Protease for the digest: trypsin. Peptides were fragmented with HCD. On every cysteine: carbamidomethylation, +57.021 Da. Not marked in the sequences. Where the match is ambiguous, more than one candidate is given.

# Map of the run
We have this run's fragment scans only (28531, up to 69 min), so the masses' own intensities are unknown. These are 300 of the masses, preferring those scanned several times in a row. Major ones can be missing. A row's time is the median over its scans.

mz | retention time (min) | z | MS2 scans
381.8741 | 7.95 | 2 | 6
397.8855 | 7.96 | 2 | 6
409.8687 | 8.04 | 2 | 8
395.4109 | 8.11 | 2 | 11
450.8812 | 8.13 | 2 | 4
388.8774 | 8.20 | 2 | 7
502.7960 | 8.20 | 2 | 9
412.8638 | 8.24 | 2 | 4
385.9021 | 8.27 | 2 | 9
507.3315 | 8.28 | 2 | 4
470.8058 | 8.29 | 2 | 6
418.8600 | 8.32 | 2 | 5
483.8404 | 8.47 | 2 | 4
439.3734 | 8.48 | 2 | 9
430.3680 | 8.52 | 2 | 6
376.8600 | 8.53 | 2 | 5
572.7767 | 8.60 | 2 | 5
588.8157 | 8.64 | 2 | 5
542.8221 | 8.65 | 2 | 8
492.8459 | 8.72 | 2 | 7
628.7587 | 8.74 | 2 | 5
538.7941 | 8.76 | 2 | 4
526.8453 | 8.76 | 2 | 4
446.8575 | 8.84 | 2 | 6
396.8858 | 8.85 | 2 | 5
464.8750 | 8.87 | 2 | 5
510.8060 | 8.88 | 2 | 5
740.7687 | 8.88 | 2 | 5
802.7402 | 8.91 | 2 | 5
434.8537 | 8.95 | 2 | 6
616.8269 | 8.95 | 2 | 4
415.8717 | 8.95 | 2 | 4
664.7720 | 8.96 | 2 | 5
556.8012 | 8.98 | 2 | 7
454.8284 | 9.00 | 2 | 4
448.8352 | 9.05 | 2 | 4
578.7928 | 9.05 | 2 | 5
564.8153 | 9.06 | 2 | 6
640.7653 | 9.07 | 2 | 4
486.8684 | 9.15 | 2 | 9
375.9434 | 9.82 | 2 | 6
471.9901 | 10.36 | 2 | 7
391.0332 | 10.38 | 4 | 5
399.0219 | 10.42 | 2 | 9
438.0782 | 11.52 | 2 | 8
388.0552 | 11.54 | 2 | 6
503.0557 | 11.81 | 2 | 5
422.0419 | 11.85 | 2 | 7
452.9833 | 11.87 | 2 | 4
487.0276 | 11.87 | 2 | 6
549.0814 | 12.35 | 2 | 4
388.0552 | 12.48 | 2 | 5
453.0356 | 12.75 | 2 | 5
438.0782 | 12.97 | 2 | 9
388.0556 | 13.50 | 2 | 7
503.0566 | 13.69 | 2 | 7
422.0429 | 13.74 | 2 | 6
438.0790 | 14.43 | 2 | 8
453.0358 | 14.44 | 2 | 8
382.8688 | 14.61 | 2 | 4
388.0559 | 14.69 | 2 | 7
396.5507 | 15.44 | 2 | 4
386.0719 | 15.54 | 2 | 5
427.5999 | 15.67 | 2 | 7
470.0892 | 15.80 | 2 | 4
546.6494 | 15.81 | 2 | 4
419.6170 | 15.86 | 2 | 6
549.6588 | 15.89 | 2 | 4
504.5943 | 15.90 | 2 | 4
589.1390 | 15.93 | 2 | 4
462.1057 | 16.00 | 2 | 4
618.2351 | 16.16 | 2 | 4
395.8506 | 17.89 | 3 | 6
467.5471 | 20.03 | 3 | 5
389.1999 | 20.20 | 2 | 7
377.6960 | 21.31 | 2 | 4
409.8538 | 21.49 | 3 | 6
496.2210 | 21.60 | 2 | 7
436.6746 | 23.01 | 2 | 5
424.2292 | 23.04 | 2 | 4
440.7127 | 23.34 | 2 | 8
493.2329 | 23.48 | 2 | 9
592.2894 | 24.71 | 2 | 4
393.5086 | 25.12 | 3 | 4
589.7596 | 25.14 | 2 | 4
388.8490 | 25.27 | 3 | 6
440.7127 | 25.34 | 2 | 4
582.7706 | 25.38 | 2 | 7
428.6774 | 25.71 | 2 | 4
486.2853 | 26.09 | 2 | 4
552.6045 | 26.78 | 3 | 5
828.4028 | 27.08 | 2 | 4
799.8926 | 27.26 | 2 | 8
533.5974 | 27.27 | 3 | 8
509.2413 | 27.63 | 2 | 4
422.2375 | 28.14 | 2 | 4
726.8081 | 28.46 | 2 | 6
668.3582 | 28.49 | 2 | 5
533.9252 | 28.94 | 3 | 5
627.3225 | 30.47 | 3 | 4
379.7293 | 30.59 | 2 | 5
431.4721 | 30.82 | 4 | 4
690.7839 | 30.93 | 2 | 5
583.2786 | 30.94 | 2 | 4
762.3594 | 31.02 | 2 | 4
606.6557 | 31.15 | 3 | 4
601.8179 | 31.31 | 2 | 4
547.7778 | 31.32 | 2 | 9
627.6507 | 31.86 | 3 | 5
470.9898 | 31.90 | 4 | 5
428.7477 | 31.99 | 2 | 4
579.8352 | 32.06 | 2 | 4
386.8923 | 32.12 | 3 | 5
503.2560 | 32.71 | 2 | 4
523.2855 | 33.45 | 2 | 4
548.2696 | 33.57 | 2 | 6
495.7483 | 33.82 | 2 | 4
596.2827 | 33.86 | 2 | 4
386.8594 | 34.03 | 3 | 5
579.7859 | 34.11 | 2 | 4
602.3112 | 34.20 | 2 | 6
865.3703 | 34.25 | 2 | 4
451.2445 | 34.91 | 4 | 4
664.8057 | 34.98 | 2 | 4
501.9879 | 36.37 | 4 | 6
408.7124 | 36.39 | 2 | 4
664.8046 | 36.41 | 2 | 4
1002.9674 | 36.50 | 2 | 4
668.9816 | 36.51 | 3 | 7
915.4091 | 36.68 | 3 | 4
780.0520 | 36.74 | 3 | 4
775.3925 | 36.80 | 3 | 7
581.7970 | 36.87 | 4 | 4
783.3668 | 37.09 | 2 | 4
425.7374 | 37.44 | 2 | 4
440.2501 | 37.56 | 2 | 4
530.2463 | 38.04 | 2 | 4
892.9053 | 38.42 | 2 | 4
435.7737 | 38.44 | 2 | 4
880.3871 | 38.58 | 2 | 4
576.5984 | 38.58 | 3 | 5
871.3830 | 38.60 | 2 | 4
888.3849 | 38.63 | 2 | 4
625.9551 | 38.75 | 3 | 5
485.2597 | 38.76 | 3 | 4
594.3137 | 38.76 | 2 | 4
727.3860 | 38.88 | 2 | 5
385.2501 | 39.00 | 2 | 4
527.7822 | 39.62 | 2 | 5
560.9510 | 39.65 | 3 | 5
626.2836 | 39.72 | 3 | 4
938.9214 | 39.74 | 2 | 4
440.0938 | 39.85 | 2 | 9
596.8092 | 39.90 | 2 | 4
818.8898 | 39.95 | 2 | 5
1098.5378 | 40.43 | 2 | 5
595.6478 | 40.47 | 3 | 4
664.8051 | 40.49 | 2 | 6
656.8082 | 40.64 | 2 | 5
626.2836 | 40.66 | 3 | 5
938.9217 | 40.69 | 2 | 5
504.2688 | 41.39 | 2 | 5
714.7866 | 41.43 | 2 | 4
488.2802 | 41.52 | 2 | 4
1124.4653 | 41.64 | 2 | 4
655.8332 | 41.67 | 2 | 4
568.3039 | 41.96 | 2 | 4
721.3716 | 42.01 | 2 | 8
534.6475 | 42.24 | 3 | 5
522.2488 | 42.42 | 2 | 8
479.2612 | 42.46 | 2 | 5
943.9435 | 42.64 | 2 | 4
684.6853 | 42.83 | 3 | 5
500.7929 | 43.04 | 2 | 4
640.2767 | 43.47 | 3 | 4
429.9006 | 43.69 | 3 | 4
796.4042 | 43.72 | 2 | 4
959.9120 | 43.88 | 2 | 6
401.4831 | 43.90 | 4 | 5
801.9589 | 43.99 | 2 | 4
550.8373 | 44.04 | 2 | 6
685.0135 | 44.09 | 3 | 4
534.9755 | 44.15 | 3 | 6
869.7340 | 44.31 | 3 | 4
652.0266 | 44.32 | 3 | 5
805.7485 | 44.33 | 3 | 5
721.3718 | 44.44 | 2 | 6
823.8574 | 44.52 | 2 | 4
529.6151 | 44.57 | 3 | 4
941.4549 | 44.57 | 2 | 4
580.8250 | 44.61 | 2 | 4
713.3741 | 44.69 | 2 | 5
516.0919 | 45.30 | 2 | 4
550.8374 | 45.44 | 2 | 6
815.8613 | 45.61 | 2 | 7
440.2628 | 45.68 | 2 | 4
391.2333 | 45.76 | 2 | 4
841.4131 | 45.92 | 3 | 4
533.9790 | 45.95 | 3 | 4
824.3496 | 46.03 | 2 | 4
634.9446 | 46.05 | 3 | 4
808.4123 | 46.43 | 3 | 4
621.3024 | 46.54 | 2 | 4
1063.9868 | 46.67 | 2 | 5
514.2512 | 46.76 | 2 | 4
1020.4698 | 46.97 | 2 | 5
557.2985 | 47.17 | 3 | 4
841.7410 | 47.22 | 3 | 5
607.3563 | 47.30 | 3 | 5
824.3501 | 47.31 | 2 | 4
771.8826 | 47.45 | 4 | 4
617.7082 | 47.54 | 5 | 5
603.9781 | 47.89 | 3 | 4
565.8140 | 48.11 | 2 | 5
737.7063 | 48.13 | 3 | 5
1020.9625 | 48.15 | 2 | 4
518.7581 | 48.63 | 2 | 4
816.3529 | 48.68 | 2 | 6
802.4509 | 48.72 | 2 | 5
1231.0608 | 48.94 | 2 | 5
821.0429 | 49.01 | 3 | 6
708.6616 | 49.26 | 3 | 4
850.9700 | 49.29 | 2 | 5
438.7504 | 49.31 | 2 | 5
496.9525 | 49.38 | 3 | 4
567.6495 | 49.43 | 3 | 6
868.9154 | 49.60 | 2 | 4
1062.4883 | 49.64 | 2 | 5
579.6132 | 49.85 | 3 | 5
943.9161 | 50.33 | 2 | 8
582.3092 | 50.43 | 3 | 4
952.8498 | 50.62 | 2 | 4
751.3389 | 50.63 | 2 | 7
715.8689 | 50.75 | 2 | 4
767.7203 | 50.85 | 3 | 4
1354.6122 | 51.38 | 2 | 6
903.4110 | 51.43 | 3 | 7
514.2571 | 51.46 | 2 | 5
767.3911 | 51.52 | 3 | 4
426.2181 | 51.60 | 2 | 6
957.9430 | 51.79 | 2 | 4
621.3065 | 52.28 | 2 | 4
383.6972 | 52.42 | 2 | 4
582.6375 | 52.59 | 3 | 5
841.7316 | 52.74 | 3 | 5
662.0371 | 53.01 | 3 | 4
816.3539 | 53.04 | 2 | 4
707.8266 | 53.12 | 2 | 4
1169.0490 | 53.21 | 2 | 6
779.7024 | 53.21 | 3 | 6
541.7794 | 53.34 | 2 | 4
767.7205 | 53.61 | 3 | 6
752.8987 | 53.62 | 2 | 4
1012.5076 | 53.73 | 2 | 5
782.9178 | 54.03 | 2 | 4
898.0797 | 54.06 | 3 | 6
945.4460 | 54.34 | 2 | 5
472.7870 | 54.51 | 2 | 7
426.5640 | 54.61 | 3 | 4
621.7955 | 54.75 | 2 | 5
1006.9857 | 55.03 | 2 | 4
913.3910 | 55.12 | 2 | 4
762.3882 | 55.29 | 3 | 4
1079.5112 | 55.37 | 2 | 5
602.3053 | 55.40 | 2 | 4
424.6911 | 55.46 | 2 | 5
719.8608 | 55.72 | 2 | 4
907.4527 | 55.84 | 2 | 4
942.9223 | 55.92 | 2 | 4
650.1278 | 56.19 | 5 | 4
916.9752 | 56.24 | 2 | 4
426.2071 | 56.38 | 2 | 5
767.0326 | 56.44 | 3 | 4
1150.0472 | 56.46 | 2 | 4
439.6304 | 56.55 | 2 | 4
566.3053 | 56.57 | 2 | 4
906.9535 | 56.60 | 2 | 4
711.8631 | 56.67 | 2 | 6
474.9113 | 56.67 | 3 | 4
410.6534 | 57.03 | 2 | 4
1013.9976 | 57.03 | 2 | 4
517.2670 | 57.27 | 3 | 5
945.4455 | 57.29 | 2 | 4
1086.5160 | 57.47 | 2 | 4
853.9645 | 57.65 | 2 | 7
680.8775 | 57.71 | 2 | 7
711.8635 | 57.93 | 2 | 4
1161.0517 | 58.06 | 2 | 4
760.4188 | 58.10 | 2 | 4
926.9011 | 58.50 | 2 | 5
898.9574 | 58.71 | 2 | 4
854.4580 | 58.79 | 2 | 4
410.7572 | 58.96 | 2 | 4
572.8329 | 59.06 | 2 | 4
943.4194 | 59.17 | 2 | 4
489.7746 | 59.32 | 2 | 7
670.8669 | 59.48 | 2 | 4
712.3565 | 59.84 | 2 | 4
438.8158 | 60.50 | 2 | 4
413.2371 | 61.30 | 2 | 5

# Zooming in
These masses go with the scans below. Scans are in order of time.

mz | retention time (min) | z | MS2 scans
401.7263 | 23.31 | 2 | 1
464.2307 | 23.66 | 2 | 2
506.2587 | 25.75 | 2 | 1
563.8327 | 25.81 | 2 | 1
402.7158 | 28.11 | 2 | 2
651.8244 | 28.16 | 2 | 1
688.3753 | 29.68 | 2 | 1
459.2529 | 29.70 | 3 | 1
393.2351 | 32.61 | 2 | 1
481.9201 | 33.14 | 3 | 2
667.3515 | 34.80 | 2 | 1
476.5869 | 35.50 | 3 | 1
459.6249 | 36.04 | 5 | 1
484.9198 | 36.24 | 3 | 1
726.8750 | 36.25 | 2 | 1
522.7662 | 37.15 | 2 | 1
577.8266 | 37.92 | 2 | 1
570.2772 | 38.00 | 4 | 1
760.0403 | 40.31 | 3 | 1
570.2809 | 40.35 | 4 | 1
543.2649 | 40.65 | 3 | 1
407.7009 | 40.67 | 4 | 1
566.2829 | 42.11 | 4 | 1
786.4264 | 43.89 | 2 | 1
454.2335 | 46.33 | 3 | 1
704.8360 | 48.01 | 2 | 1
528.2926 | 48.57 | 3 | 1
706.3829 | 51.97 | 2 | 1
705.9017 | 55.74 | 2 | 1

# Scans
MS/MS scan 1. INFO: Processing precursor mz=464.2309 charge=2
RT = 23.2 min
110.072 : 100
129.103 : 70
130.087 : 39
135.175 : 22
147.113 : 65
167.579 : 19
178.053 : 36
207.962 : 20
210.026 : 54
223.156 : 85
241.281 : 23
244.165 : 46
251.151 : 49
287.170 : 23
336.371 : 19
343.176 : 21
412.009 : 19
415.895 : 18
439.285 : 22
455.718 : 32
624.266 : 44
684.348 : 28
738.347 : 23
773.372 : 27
Matched peaks: nothing assigned
Rank 1: unidentified

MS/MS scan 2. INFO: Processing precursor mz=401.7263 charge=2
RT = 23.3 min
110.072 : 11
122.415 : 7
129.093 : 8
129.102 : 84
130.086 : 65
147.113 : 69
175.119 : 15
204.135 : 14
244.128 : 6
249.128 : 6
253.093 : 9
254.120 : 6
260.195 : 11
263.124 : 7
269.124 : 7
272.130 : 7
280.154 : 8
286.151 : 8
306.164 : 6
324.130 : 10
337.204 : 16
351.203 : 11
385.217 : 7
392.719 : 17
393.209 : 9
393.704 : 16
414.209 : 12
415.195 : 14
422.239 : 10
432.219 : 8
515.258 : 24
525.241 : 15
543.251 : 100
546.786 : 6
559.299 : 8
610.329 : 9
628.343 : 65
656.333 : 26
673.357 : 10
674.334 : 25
Matched peaks: 129.102 [y1-H2O], 130.086 [y1-NH3], 147.113 [y1], 260.195 [y2], 263.124 [b5-H2O 2+], 272.130 [b5 2+], 392.719 [p-H2O 2+], 393.209 [p-NH3 2+], 414.209 [b4], 515.258 [a5], 525.241 [b5-H2O], 543.251 [b5], 628.343 [a6], 656.333 [b6], 674.334 [y6]
Rank 1: KGNNELK
Assignment confidence: 35%
Other contenders: none found

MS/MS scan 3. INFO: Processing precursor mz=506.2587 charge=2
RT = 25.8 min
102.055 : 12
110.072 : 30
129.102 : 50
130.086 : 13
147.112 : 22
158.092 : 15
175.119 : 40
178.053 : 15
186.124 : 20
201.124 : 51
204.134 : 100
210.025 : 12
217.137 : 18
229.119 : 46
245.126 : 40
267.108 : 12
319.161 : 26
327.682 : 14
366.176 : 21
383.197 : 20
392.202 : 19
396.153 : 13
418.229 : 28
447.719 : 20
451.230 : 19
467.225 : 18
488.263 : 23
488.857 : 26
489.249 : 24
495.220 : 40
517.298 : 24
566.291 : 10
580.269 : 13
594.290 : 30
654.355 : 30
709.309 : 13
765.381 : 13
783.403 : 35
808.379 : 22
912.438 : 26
Matched peaks: 102.055 [imm E], 110.072 [imm H], 129.102 [y1-H2O], 130.086 [y1-NH3], 147.112 [y1], 186.124 [y2-H2O], 201.124 [a2], 204.134 [y2], 229.119 [b2], 267.108 [internal EH], 319.161 [y3], 327.682 [y6 2+], 366.176 [internal EHV], 383.197 [y7-H2O 2+], 392.202 [y7 2+], 396.153 [internal EEH], 418.229 [y4], 447.719 [y8-H2O 2+], 451.230 [internal HVVD], 467.225 [a4], 495.220 [b4], 517.298 [y5], 566.291 [a5], 594.290 [b5], 654.355 [y6], 765.381 [y7-H2O], 783.403 [y7], 808.379 [b7], 912.438 [y8]
Rank 1: VEEHVVDGK
Assignment confidence: 99%
Other contenders: none found

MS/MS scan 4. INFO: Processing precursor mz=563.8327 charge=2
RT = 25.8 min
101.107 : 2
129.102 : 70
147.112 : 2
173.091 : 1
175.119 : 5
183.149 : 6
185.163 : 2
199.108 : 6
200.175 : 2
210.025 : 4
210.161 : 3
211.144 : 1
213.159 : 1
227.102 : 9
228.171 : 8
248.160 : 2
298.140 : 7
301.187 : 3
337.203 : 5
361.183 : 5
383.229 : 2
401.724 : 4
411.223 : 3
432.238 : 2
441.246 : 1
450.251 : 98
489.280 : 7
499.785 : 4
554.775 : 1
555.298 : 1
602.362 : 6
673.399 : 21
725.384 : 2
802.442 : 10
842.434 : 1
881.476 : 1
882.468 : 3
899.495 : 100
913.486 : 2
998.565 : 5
Matched peaks: 101.107 [a1], 175.119 [y1], 199.108 [internal PE-CO], 200.175 [a2], 210.161 [b2-H2O], 211.144 [b2-NH3], 227.102 [internal PE], 228.171 [b2], 298.140 [internal PEA], 337.203 [y6 2+], 361.183 [y3], 401.724 [y7 2+], 411.223 [internal PEAI], 441.246 [y8-H2O 2+], 450.251 [y8 2+], 489.280 [y4], 499.785 [y9 2+], 602.362 [y5], 673.399 [y6], 802.442 [y7], 881.476 [y8-H2O], 882.468 [y8-NH3], 899.495 [y8], 998.565 [y9]
Rank 1: KVPEAIKGER
Assignment confidence: 99%
Other contenders: none found

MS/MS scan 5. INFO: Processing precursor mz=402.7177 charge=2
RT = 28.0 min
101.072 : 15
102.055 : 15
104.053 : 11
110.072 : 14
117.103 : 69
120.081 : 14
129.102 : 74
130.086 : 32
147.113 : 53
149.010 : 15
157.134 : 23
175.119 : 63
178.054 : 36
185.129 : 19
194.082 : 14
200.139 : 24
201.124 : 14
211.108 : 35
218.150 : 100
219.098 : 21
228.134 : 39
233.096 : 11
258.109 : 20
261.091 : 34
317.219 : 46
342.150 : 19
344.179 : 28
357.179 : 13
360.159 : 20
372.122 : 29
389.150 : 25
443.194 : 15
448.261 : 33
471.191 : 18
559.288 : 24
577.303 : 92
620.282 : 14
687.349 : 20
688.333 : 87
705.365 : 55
Matched peaks: 101.072 [imm Q], 102.055 [imm E], 104.053 [imm M], 129.102 [y1-H2O], 130.086 [y1-NH3], 147.113 [y1], 200.139 [a2], 201.124 [y2-NH3], 211.108 [b2-NH3], 218.150 [y2], 228.134 [b2], 233.096 [internal EM-CO], 258.109 [internal QE], 261.091 [internal EM], 317.219 [y3], 342.150 [internal EMV-H2O], 344.179 [y6-H2O 2+], 357.179 [b3], 360.159 [internal EMV], 389.150 [internal QEM], 448.261 [y4], 471.191 [b4-NH3], 559.288 [y5-H2O], 577.303 [y5], 687.349 [y6-H2O], 688.333 [y6-NH3], 705.365 [y6]
Rank 1: VQEMVAK
Assignment confidence: 99%
Other contenders: none found

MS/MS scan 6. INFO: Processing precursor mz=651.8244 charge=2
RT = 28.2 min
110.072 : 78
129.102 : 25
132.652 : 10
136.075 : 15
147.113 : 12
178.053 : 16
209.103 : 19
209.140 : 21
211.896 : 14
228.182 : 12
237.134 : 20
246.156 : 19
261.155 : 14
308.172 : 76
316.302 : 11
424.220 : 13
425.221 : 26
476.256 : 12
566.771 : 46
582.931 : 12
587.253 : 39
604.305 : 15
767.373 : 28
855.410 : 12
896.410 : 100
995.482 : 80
Matched peaks: 110.072 [imm H], 136.075 [imm Y], 209.103 [internal AH], 209.140 [internal HV-CO], 237.134 [internal HV], 246.156 [y2], 308.172 [b3], 476.256 [y4], 566.771 [y9 2+], 604.305 [y5], 767.373 [y6], 896.410 [y7], 995.482 [y8]
Rank 1: VAHVEYQTEAR
Assignment confidence: 99%
Other contenders: none found

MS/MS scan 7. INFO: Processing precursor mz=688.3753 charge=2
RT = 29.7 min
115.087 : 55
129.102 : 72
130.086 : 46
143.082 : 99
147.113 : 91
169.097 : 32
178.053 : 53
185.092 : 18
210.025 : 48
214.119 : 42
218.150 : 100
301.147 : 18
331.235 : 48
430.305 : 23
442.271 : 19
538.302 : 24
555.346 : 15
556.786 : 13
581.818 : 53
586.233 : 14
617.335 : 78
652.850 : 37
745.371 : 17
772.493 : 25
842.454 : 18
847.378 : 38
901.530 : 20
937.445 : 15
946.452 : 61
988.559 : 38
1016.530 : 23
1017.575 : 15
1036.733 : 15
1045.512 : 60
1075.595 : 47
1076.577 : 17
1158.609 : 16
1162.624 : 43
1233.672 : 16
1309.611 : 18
Matched peaks: 115.087 [a2], 129.102 [y1-H2O], 130.086 [y1-NH3], 143.082 [b2], 147.113 [y1], 214.119 [b3], 218.150 [y2], 301.147 [b4], 331.235 [y3], 430.305 [y4], 442.271 [y8-H2O 2+], 538.302 [y10 2+], 581.818 [y11 2+], 617.335 [y12 2+], 652.850 [y13 2+], 772.493 [y7], 847.378 [b9], 901.530 [y8], 946.452 [b10], 988.559 [y9], 1045.512 [b11], 1075.595 [y10], 1158.609 [b12], 1162.624 [y11], 1233.672 [y12]
Rank 1: AAASSSEKDVVLAK
Assignment confidence: 99%
Other contenders: none found

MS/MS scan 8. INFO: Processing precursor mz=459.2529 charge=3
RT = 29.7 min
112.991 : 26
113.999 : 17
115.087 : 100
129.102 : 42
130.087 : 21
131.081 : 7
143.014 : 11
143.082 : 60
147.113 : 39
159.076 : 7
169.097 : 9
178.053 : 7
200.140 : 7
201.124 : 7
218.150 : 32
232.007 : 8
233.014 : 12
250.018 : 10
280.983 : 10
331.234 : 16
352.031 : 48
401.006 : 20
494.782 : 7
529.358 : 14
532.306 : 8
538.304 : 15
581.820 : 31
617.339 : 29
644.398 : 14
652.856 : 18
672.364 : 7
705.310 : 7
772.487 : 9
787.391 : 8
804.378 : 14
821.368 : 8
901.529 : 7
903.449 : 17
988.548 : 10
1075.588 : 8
Same neutral mass as scan 7, in a different charge state and at about the same time. Recurring here: that scan's y2, y3, y7, y8, y10 2+, y11 2+, y12 2+ and y13 2+.
Matched peaks: 115.087 [a2], 129.102 [y1-H2O], 130.087 [y1-NH3], 131.081 [internal AS-CO], 143.082 [b2], 147.113 [y1], 159.076 [internal AS], 200.140 [y2-H2O], 201.124 [y2-NH3], 218.150 [y2], 331.234 [y3], 494.782 [y9 2+], 538.304 [y10 2+], 581.820 [y11 2+], 617.339 [y12 2+], 644.398 [y6], 652.856 [y13 2+], 772.487 [y7], 901.529 [y8]
Rank 1: AAASSSEKDVVLAK
Assignment confidence: 99%
Other contenders: none found

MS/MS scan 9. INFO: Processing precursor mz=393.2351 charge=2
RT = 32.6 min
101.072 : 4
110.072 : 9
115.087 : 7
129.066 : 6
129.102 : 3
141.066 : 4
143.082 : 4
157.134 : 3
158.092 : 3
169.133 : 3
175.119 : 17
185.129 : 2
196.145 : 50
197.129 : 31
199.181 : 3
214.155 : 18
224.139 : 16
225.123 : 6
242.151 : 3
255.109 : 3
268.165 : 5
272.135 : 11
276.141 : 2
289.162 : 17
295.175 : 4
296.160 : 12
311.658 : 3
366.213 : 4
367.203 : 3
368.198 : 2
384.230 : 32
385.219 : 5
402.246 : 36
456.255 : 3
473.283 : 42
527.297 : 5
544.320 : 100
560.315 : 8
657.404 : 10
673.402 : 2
Matched peaks: 101.072 [a1], 115.087 [internal AA-CO], 143.082 [internal AA], 157.134 [internal LA-CO], 158.092 [y1-NH3], 175.119 [y1], 185.129 [internal LA], 214.155 [a2], 224.139 [b2-H2O], 225.123 [b2-NH3], 242.151 [b2], 272.135 [y2-NH3], 289.162 [y2], 295.175 [b3-H2O], 296.160 [b3-NH3], 366.213 [b4-H2O], 385.219 [y3-NH3], 402.246 [y3], 456.255 [y4-NH3], 473.283 [y4], 527.297 [y5-NH3], 544.320 [y5], 657.404 [y6]
Rank 1: QLAALNR
Assignment confidence: 99%
Other contenders: none found

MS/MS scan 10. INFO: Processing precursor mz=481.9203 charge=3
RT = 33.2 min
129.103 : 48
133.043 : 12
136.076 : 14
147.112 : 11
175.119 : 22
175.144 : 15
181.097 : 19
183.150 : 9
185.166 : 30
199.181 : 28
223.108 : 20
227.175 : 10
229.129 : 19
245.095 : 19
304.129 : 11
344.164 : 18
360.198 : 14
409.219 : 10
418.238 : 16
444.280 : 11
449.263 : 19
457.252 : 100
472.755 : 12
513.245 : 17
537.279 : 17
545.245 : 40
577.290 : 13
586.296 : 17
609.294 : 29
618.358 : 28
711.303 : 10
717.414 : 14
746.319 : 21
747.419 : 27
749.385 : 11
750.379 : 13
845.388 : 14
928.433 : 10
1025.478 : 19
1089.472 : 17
Matched peaks: 133.043 [imm C(cam)], 175.119 [y1], 199.181 [a2], 227.175 [b2], 229.129 [y4 2+], 245.095 [internal PM[+15.9949]], 344.164 [internal PM[+15.9949]V], 360.198 [y3], 457.252 [y4], 513.245 [y9-CH4SO 2+], 545.245 [y9 2+], 577.290 [y10-CH4SO 2+], 586.296 [y5], 609.294 [y10 2+], 746.319 [y6], 845.388 [y7], 928.433 [y8-CH4SO], 1025.478 [y9-CH4SO], 1089.472 [y9]
Rank 1: LLKPM[+15.9949]VCEPGQR
Assignment confidence: 99%
Other contenders: none found

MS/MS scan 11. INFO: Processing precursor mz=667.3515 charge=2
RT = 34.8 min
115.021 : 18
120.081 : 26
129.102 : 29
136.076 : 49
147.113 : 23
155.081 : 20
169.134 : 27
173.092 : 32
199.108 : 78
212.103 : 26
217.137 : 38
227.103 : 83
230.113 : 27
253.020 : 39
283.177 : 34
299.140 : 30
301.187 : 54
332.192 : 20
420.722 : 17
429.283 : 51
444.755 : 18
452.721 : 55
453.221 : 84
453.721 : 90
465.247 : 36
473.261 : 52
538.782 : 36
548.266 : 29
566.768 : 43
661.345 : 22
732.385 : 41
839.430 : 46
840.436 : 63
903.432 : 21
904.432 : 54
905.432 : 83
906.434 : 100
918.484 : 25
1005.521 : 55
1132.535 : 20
Matched peaks: 129.102 [y1-H2O], 147.113 [y1], 283.177 [y3-H2O], 301.187 [y3], 538.782 [y11 2+], 918.484 [b9], 1005.521 [y10]
Rank 1: KEASSSKTVDPGK
Assignment confidence: 40%
Other contenders: KEASSSKTVPDGK (prob. 35%)

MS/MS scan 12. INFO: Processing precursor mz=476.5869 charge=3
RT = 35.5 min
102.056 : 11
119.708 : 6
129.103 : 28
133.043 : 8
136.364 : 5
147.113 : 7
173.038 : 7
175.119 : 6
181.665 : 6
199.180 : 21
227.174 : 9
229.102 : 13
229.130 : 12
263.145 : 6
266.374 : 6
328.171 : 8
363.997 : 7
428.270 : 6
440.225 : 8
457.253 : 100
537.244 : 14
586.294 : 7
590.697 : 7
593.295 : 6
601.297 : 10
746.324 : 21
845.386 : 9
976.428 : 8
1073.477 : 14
Relative to scan 10, this peptide measures about 16.00 Da lighter. Shared peaks include scan 10's b2, y1, y4, y4 2+, y5, y6 and y7. Shifted by that mass, divided by the ion's charge: that scan's y9 to 1073.477, y9 2+ to 537.244, y10 2+ to 601.297.
Matched peaks: 102.056 [imm E], 133.043 [imm C(cam)], 175.119 [y1], 199.180 [a2], 227.174 [b2], 229.102 [internal PM], 229.130 [y4 2+], 328.171 [internal PMV], 440.225 [y4-NH3], 457.253 [y4], 537.244 [y9 2+], 586.294 [y5], 601.297 [y10 2+], 746.324 [y6], 845.386 [y7], 976.428 [y8], 1073.477 [y9]
Rank 1: LLKPMVCEPGQR
Assignment confidence: 99%
Other contenders: none found

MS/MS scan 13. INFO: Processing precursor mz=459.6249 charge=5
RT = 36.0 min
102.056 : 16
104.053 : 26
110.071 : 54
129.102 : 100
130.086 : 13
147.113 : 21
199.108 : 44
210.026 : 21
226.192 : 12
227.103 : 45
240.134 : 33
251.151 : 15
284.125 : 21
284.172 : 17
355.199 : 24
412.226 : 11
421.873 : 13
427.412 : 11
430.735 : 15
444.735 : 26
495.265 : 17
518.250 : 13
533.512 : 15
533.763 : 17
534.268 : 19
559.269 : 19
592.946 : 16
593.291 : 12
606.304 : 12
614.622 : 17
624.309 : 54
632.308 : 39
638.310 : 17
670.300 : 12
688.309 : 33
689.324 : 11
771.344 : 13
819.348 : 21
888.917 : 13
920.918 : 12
Matched peaks: 102.056 [imm E], 104.053 [imm M], 110.071 [imm H], 129.102 [y1-H2O], 130.086 [y1-NH3], 147.113 [y1], 284.125 [internal PAD], 284.172 [y2], 355.199 [internal PEK], 412.226 [y3], 495.265 [y4-CH4SO], 534.268 [internal PADLH], 559.269 [y4], 624.309 [y5-CH4SO], 638.310 [internal PEKPAD], 670.300 [y5-H2O], 688.309 [y5], 819.348 [y6], 920.918 [y15 2+]
Rank 1: VPEKPADLHM[+15.9949]VEIMEM[+15.9949]QHK
Assignment confidence: 90%
Other contenders: none found

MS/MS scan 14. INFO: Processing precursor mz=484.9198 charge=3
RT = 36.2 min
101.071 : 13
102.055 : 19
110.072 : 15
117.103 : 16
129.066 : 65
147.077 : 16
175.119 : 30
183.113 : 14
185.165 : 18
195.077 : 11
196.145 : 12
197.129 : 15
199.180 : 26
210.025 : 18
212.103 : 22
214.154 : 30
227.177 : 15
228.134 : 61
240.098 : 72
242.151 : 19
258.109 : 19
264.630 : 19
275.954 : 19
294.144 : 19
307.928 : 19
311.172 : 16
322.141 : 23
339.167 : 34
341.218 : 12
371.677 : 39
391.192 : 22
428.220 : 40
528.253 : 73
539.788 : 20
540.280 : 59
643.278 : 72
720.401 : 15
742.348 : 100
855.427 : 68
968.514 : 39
Matched peaks: 101.071 [imm Q], 102.055 [a1], 110.072 [imm H], 175.119 [y1], 199.180 [internal II-CO], 214.154 [internal QI-CO], 227.177 [internal II], 228.134 [internal QV], 240.098 [b2-H2O], 242.151 [internal QI], 258.109 [b2], 264.630 [y4 2+], 322.141 [y5 2+], 339.167 [b3-H2O], 341.218 [internal VQI], 371.677 [y6 2+], 391.192 [y3], 428.220 [y7 2+], 528.253 [y4], 539.788 [y9-H2O 2+], 540.280 [y9-NH3 2+], 643.278 [y5], 742.348 [y6], 855.427 [y7], 968.514 [y8]
Rank 1: EQVQIIVDHTDR
Assignment confidence: 99%
Other contenders: none found

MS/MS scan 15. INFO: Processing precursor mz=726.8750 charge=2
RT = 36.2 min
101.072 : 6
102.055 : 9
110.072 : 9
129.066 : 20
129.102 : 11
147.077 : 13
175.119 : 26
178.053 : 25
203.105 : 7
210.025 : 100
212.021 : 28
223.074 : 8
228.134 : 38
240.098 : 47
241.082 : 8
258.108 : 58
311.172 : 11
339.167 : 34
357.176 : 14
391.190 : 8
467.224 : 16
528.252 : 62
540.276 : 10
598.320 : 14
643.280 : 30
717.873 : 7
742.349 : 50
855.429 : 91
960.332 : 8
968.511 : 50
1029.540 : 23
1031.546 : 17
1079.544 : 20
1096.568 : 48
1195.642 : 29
The same neutral mass as scan 14, at another charge and at about the same time. Recurring here: that scan's b2, y1, y3, y4, y5, y6, y7 and y8.
Matched peaks: 101.072 [imm Q], 102.055 [a1], 110.072 [imm H], 175.119 [y1], 228.134 [internal QV], 240.098 [b2-H2O], 241.082 [b2-NH3], 258.108 [b2], 339.167 [b3-H2O], 357.176 [b3], 391.190 [y3], 467.224 [b4-H2O], 528.252 [y4], 540.276 [y9-NH3 2+], 598.320 [b5], 643.280 [y5], 717.873 [p-H2O 2+], 742.349 [y6], 855.429 [y7], 968.511 [y8], 1079.544 [y9-NH3], 1096.568 [y9], 1195.642 [y10]
Rank 1: EQVQIIVDHTDR
Assignment confidence: 99%
Other contenders: none found

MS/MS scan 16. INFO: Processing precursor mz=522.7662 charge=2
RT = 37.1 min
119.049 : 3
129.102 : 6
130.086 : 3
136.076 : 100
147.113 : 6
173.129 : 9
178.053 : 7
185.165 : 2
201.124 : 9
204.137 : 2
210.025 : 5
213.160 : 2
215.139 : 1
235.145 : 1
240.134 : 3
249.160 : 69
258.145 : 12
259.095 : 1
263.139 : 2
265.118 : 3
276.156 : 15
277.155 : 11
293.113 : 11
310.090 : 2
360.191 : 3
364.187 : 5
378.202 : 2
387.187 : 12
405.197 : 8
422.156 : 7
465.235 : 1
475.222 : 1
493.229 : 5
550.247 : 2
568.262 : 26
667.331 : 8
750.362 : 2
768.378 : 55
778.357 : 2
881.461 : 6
Matched peaks: 129.102 [y1-H2O], 130.086 [y1-NH3], 136.076 [imm Y], 147.113 [y1], 173.129 [internal TV-CO], 201.124 [internal TV], 215.139 [internal IT], 235.145 [internal VY-CO], 249.160 [a2], 258.145 [y2-H2O], 259.095 [internal EE], 263.139 [internal VY], 265.118 [internal YE-CO], 276.156 [y2], 277.155 [b2], 293.113 [internal YE], 360.191 [b3-H2O], 364.187 [internal TVY], 378.202 [b3], 387.187 [y3-H2O], 405.197 [y3], 422.156 [internal YEE], 493.229 [internal TVYE], 550.247 [y4-H2O], 568.262 [y4], 667.331 [y5], 750.362 [y6-H2O], 768.378 [y6], 881.461 [y7]
Rank 1: YITVYEEK
Assignment confidence: 99%
Other contenders: none found

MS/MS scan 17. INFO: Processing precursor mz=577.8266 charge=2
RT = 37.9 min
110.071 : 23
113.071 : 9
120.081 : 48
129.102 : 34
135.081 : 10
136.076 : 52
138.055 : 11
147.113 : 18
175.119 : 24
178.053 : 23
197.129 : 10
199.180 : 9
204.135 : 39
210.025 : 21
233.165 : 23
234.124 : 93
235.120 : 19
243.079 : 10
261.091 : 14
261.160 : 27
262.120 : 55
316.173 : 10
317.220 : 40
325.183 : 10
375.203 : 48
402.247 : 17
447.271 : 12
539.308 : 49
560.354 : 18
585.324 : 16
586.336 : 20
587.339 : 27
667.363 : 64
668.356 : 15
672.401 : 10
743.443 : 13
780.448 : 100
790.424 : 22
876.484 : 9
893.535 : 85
Matched peaks: 110.071 [imm H], 120.081 [imm F], 175.119 [y1], 233.165 [internal FL-CO], 234.124 [a2], 261.160 [internal FL], 262.120 [b2], 375.203 [b3], 402.247 [y3], 447.271 [y7 2+], 539.308 [y4], 667.363 [y5], 780.448 [y6], 893.535 [y7]
Rank 1: NFLLQHNIR
Assignment confidence: 99%
Other contenders: none found

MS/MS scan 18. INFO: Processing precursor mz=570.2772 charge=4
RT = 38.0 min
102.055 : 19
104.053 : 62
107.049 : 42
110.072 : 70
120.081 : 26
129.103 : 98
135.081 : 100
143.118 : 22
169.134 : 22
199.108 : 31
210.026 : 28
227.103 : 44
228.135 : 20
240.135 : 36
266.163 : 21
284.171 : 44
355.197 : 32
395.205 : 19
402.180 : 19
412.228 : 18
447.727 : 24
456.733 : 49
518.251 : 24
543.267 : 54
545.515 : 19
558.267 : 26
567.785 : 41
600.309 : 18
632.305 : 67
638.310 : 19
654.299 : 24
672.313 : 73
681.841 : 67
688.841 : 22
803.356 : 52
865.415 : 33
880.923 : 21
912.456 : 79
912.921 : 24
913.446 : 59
Against scan 13, the neutral mass is about 16.01 Da lighter. Recurring here: that scan's y2 and y3. Shifted by that mass, divided by the ion's charge: scan 13's y4 to 543.267, y5 to 672.313, y6 to 803.356, y15 2+ to 912.921.
Matched peaks: 102.055 [imm E], 104.053 [imm M], 110.072 [imm H], 129.103 [y1-H2O], 169.134 [a2], 266.163 [y2-H2O], 284.171 [y2], 355.197 [internal PEK], 395.205 [y3-NH3], 402.180 [y6 2+], 412.228 [y3], 543.267 [y4], 545.515 [y18 4+], 567.785 [b10 2+], 638.310 [internal PEKPAD], 654.299 [y5-H2O], 672.313 [y5], 681.841 [b12 2+], 803.356 [y6], 880.923 [y15-CH4SO 2+], 912.921 [y15 2+]
Rank 1: VPEKPADLHM[+15.9949]VEIMEMQHK
Assignment confidence: 90%
Other contenders: none found

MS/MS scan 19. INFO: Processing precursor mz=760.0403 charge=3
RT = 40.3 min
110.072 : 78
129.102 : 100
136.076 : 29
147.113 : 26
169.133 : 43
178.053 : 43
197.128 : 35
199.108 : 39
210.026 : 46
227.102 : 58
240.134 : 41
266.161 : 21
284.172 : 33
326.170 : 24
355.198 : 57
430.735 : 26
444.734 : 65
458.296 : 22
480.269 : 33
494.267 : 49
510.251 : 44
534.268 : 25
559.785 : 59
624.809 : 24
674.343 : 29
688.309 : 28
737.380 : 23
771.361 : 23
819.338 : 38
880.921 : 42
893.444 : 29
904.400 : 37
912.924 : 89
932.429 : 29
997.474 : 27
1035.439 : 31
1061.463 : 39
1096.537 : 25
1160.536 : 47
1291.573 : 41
Against scan 13, this peptide measures about 15.99 Da lighter. Recurring here: scan 13's y1, y2, y5 and y6. Moved by the same mass, divided by the ion's charge: scan 13's y15 2+ to 912.924.
Matched peaks: 110.072 [imm H], 129.102 [y1-H2O], 147.113 [y1], 169.133 [a2], 197.128 [b2], 199.108 [internal PE-CO], 227.102 [internal PE], 266.161 [y2-H2O], 284.172 [y2], 326.170 [b3], 355.198 [internal PEK], 494.267 [b9 2+], 534.268 [internal PADLH], 559.785 [b10 2+], 688.309 [y5], 737.380 [b7], 771.361 [y12 2+], 819.338 [y6], 880.921 [y15-CH4SO 2+], 904.400 [y15-NH3 2+], 912.924 [y15 2+], 932.429 [y7], 997.474 [y8-CH4SO], 1061.463 [y8], 1096.537 [y9-CH4SO], 1160.536 [y9], 1291.573 [y10]
Rank 1: VPEKPADLHMVEIMEM[+15.9949]QHK
Assignment confidence: 95%
Other contenders: VPEKPADLHMVEIM[+15.9949]EMQHK (prob. 5%)

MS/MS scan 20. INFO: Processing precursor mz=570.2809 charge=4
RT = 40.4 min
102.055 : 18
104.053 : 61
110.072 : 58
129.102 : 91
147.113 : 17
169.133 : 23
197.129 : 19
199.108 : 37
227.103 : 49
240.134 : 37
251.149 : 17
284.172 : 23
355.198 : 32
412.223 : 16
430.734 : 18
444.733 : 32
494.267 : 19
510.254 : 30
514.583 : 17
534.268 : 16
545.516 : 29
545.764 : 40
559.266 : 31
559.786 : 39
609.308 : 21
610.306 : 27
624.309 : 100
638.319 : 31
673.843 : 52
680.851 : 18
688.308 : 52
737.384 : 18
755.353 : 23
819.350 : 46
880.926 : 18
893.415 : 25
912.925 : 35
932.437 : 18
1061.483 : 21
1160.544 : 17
The same neutral mass as scan 19, in a different charge state and at about the same time. Recurring here: that scan's y1, y2, y5, y6, y7, y8, y9 and y15 2+.
Matched peaks: 102.055 [imm E], 104.053 [imm M], 110.072 [imm H], 129.102 [y1-H2O], 147.113 [y1], 169.133 [a2], 197.129 [b2], 199.108 [internal PE-CO], 227.103 [internal PE], 251.149 [internal LH], 284.172 [y2], 355.198 [internal PEK], 412.223 [internal KPAD], 494.267 [b9 2+], 514.583 [y12 3+], 534.268 [internal PADLH], 545.516 [y18 4+], 545.764 [y18 4+ isotope], 559.266 [y4], 559.786 [b10 2+], 624.309 [y5-CH4SO], 638.319 [internal PEKPAD], 673.843 [b12 2+], 688.308 [y5], 737.384 [b7], 755.353 [y6-CH4SO], 819.350 [y6], 880.926 [y15-CH4SO 2+], 912.925 [y15 2+], 932.437 [y7], 1061.483 [y8], 1160.544 [y9]
Rank 1: VPEKPADLHMVEIMEM[+15.9949]QHK
Assignment confidence: 99%
Other contenders: none found

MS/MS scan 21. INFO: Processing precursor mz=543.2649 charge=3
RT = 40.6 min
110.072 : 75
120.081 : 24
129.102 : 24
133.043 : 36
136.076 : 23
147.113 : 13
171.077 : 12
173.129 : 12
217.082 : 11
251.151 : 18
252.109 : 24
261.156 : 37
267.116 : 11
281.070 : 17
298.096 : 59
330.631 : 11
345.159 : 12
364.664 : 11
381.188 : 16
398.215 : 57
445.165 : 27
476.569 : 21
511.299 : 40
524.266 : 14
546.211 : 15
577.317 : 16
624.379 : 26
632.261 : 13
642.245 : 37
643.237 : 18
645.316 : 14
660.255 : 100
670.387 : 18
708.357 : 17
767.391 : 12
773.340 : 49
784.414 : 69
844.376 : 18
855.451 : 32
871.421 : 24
Matched peaks: 110.072 [imm H], 120.081 [imm F], 129.102 [y1-H2O], 133.043 [a1], 147.113 [y1], 251.151 [internal LH], 252.109 [internal HN], 261.156 [y2], 298.096 [b2], 330.631 [b5 2+], 345.159 [internal IAC], 381.188 [y3-NH3], 398.215 [y3], 445.165 [b3], 511.299 [y4], 524.266 [internal CLLH], 546.211 [b4], 624.379 [y5], 632.261 [a5], 642.245 [b5-H2O], 660.255 [b5], 767.391 [y6-NH3], 773.340 [b6], 784.414 [y6], 844.376 [b7], 855.451 [y7]
Rank 1: CHFTNIACLLHNK
Assignment confidence: 99%
Other contenders: none found

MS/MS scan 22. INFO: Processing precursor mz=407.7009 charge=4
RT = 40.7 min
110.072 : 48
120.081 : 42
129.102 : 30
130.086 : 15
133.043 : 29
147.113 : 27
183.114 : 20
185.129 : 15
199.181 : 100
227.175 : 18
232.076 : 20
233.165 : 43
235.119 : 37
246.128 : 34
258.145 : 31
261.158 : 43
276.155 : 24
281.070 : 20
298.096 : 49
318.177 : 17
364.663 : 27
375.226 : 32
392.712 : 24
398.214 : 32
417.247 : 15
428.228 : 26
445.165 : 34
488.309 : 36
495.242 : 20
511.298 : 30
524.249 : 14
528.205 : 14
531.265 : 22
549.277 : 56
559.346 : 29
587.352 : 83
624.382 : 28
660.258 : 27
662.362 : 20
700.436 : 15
Same neutral mass as scan 21, in a different charge state and at about the same time. The peaks in common include that scan's b2, b3, b5, y1, y2, y3, y4 and y5.
Matched peaks: 110.072 [imm H], 120.081 [imm F], 129.102 [y1-H2O], 130.086 [y1-NH3], 133.043 [a1], 147.113 [y1], 261.158 [y2], 298.096 [b2], 392.712 [y6 2+], 398.214 [y3], 428.228 [y7 2+], 445.165 [b3], 511.298 [y4], 528.205 [b4-H2O], 624.382 [y5], 660.258 [b5]
Rank 1: CHFTNIACLLHNK
Assignment confidence: 99%
Other contenders: none found
Likely interfering peptide: HPSLNIALVEK (3+), giving 235.119 [b2], 276.155 [y2], 375.226 [y3], 488.309 [y4], 549.277 [b5], 559.346 [y5], 662.362 [b6]

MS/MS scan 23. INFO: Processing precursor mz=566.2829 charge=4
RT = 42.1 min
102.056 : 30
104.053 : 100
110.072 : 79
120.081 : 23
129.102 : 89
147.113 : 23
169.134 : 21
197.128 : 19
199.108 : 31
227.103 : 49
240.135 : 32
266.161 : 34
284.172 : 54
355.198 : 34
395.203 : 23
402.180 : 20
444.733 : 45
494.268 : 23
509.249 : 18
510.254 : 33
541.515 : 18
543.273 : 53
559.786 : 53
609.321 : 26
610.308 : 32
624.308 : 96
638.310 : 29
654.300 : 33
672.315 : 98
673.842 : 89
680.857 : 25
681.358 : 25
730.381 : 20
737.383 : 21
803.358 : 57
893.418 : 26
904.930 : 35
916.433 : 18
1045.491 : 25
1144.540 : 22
Relative to scan 18, the neutral mass is about 15.98 Da lighter. Recurring here: that scan's y2, y4, y5, y6 and y6 2+. Moved by the same mass, divided by the ion's charge: that scan's b10 2+ to 559.786, b12 2+ to 673.842, y15 2+ to 904.930, y18 4+ to 541.515.
Matched peaks: 102.056 [imm E], 104.053 [imm M], 110.072 [imm H], 129.102 [y1-H2O], 147.113 [y1], 169.134 [a2], 197.128 [b2], 199.108 [internal PE-CO], 227.103 [internal PE], 266.161 [y2-H2O], 284.172 [y2], 355.198 [internal PEK], 395.203 [y3-NH3], 402.180 [y6 2+], 494.268 [b9 2+], 509.249 [y12 3+], 541.515 [y18 4+], 543.273 [y4], 559.786 [b10 2+], 609.321 [b11 2+], 638.310 [internal PEKPAD], 654.300 [y5-H2O], 672.315 [y5], 673.842 [b12 2+], 730.381 [b13 2+], 737.383 [b7], 803.358 [y6], 904.930 [y15 2+], 916.433 [y7], 1045.491 [y8], 1144.540 [y9]
Rank 1: VPEKPADLHMVEIMEMQHK
Assignment confidence: 99%
Other contenders: none found

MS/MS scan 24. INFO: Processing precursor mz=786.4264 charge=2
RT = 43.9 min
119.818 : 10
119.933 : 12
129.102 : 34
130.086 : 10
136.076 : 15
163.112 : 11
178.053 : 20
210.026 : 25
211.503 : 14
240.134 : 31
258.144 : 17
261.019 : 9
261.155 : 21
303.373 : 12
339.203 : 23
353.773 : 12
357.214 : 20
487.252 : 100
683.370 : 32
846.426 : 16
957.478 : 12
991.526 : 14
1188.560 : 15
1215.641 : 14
Matched peaks: 129.102 [a2], 130.086 [y1-NH3], 136.076 [imm Y], 240.134 [b3-H2O], 258.144 [b3], 261.155 [y2], 339.203 [b4-H2O], 357.214 [b4], 487.252 [y4], 683.370 [y6], 846.426 [y7], 957.478 [y8-NH3], 1215.641 [y10]
Rank 1: GVTVLQQYPVPENK
Assignment confidence: 90%
Other contenders: none found

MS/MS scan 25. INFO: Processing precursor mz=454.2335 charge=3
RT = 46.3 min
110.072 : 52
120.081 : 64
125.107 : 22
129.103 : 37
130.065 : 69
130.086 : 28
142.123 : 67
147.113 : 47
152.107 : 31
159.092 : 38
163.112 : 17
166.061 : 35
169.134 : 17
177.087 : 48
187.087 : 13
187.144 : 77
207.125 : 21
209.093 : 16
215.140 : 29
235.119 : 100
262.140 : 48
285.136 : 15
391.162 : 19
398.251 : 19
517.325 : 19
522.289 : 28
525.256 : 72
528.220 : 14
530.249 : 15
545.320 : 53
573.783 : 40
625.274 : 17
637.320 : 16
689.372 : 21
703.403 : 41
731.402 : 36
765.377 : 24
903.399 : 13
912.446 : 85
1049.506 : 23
Matched peaks: 110.072 [imm H], 120.081 [imm F], 129.103 [y1-H2O], 130.086 [y1-NH3], 147.113 [y1], 187.144 [a2], 207.125 [internal PH-CO], 215.140 [b2], 235.119 [internal PH], 262.140 [y2], 285.136 [internal HF], 391.162 [internal FQD], 522.289 [y4], 525.256 [y8 2+], 528.220 [internal HFQD], 573.783 [y9 2+], 625.274 [internal PHFQD], 637.320 [y5], 765.377 [y6], 912.446 [y7], 1049.506 [y8]
Rank 1: LTPHFQDFLDK
Assignment confidence: 99%
Other contenders: none found

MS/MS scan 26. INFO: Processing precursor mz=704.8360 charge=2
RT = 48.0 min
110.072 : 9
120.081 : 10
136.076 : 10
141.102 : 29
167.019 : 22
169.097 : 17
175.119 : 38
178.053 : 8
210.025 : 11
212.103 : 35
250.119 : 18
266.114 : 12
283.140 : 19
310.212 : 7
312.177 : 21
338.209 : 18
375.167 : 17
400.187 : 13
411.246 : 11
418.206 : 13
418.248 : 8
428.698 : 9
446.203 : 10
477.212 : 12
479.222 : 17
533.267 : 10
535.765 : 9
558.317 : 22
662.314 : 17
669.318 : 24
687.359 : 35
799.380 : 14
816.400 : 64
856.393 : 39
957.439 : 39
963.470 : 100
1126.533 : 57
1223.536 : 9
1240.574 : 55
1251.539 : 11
Matched peaks: 110.072 [imm H], 120.081 [imm F], 136.076 [imm Y], 141.102 [a2], 169.097 [b2], 175.119 [y1], 212.103 [internal PN], 266.114 [b3-NH3], 283.140 [b3], 312.177 [y2], 375.167 [internal PNY], 400.187 [y6-NH3 2+], 411.246 [y3], 418.206 [a4], 446.203 [b4], 558.317 [y4], 669.318 [y10 2+], 687.359 [y5], 799.380 [y6-NH3], 816.400 [y6], 963.470 [y7], 1126.533 [y8], 1240.574 [y9]
Rank 1: APNYFEEFVHR
Assignment confidence: 99%
Other contenders: none found

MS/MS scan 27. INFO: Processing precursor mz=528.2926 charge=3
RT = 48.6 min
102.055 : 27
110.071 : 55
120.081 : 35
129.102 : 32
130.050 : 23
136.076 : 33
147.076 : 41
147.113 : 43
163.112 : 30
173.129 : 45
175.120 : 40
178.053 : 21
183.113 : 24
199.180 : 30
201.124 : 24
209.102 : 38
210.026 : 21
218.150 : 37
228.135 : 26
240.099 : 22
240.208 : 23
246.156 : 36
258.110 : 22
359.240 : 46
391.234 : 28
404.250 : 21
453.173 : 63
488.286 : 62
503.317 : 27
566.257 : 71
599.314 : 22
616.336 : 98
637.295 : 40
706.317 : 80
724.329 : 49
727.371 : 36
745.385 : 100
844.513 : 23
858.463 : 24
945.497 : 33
Matched peaks: 110.071 [imm H], 129.102 [y1-H2O], 147.113 [y1], 201.124 [y2-NH3], 218.150 [y2], 228.135 [b2], 404.250 [y4], 503.317 [y5], 844.513 [y8]
Rank 1: LNNM[+15.9949]LHDLIVSVAK
Assignment confidence: 90%
Other contenders: none found
Likely interfering peptide: HAEDLASLEQELAR (3+), giving 175.120 [y1], 209.102 [b2], 246.156 [y2], 359.240 [y3], 453.173 [b4], 488.286 [y4], 566.257 [b5], 616.336 [y5], 637.295 [b6], 724.329 [b7], 745.385 [y6], 858.463 [y7], 945.497 [y8]

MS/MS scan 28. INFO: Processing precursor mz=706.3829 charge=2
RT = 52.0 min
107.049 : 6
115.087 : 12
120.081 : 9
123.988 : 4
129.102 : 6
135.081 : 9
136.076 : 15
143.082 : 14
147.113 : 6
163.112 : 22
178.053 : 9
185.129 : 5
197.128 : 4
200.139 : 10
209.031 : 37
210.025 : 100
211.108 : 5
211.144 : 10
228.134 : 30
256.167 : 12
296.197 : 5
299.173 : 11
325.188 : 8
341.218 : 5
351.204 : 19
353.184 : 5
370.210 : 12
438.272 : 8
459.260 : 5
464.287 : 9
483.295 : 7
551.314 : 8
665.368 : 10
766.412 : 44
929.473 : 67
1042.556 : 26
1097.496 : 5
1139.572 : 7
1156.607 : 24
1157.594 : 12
Matched peaks: 115.087 [a2], 120.081 [imm F], 129.102 [y1-H2O], 136.076 [imm Y], 143.082 [b2], 147.113 [y1], 185.129 [internal AL], 200.139 [internal LN-CO], 228.134 [internal LN], 256.167 [b3], 299.173 [internal ALN], 341.218 [internal LNL], 351.204 [y3], 353.184 [b4-NH3], 370.210 [b4], 464.287 [y4], 483.295 [b5], 551.314 [y5], 665.368 [y6], 766.412 [y7], 929.473 [y8], 1042.556 [y9], 1139.572 [y10-NH3], 1156.607 [y10]
Rank 1: AALNLYTNSLGFK
Assignment confidence: 99%
Other contenders: none found

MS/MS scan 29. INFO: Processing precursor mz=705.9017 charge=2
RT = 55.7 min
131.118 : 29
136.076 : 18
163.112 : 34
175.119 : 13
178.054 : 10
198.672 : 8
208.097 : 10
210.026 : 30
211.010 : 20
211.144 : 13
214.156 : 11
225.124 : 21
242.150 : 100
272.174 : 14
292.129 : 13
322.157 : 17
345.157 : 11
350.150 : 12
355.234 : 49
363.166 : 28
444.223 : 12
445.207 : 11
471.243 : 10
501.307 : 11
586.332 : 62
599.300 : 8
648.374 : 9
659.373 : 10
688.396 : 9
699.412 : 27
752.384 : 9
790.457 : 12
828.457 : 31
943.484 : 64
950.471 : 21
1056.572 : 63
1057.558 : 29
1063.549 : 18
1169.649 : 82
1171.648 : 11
Matched peaks: 175.119 [y1], 211.144 [internal LP], 214.156 [a2], 225.124 [b2-NH3], 242.150 [b2], 355.234 [b3], 471.243 [internal LIDE], 586.332 [y5], 699.412 [y6], 828.457 [y7], 943.484 [y8], 1056.572 [y9], 1169.649 [y10]
Rank 1: IQLIDELPSLNR
Assignment confidence: 99%
Other contenders: none found

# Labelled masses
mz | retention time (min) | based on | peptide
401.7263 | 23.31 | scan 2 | KGNNELK (only a guess)
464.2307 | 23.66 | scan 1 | unlabelled
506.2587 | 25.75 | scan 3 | VEEHVVDGK
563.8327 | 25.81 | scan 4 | KVPEAIKGER
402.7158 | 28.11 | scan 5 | VQEMVAK
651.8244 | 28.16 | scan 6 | VAHVEYQTEAR
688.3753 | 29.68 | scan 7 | AAASSSEKDVVLAK
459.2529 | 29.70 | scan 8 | AAASSSEKDVVLAK
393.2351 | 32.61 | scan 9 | QLAALNR
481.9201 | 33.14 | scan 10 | LLKPM[+15.9949]VCEPGQR
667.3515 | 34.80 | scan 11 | KEASSSKTVDPGK (only a guess)
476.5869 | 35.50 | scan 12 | LLKPMVCEPGQR
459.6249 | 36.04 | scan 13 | VPEKPADLHM[+15.9949]VEIMEM[+15.9949]QHK
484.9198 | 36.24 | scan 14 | EQVQIIVDHTDR
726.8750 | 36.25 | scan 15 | EQVQIIVDHTDR
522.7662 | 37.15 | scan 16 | YITVYEEK
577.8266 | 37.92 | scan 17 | NFLLQHNIR
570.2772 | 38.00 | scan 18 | VPEKPADLHM[+15.9949]VEIMEMQHK
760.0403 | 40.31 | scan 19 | VPEKPADLHMVEIMEM[+15.9949]QHK (site uncertain)
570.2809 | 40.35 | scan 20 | VPEKPADLHMVEIMEM[+15.9949]QHK
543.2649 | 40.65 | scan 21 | CHFTNIACLLHNK
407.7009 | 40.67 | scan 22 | CHFTNIACLLHNK
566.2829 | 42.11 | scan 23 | VPEKPADLHMVEIMEMQHK
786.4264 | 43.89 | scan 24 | GVTVLQQYPVPENK
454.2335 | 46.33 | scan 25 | LTPHFQDFLDK
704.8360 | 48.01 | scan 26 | APNYFEEFVHR
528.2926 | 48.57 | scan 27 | LNNM[+15.9949]LHDLIVSVAK
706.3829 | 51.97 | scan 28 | AALNLYTNSLGFK
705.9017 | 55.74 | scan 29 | IQLIDELPSLNR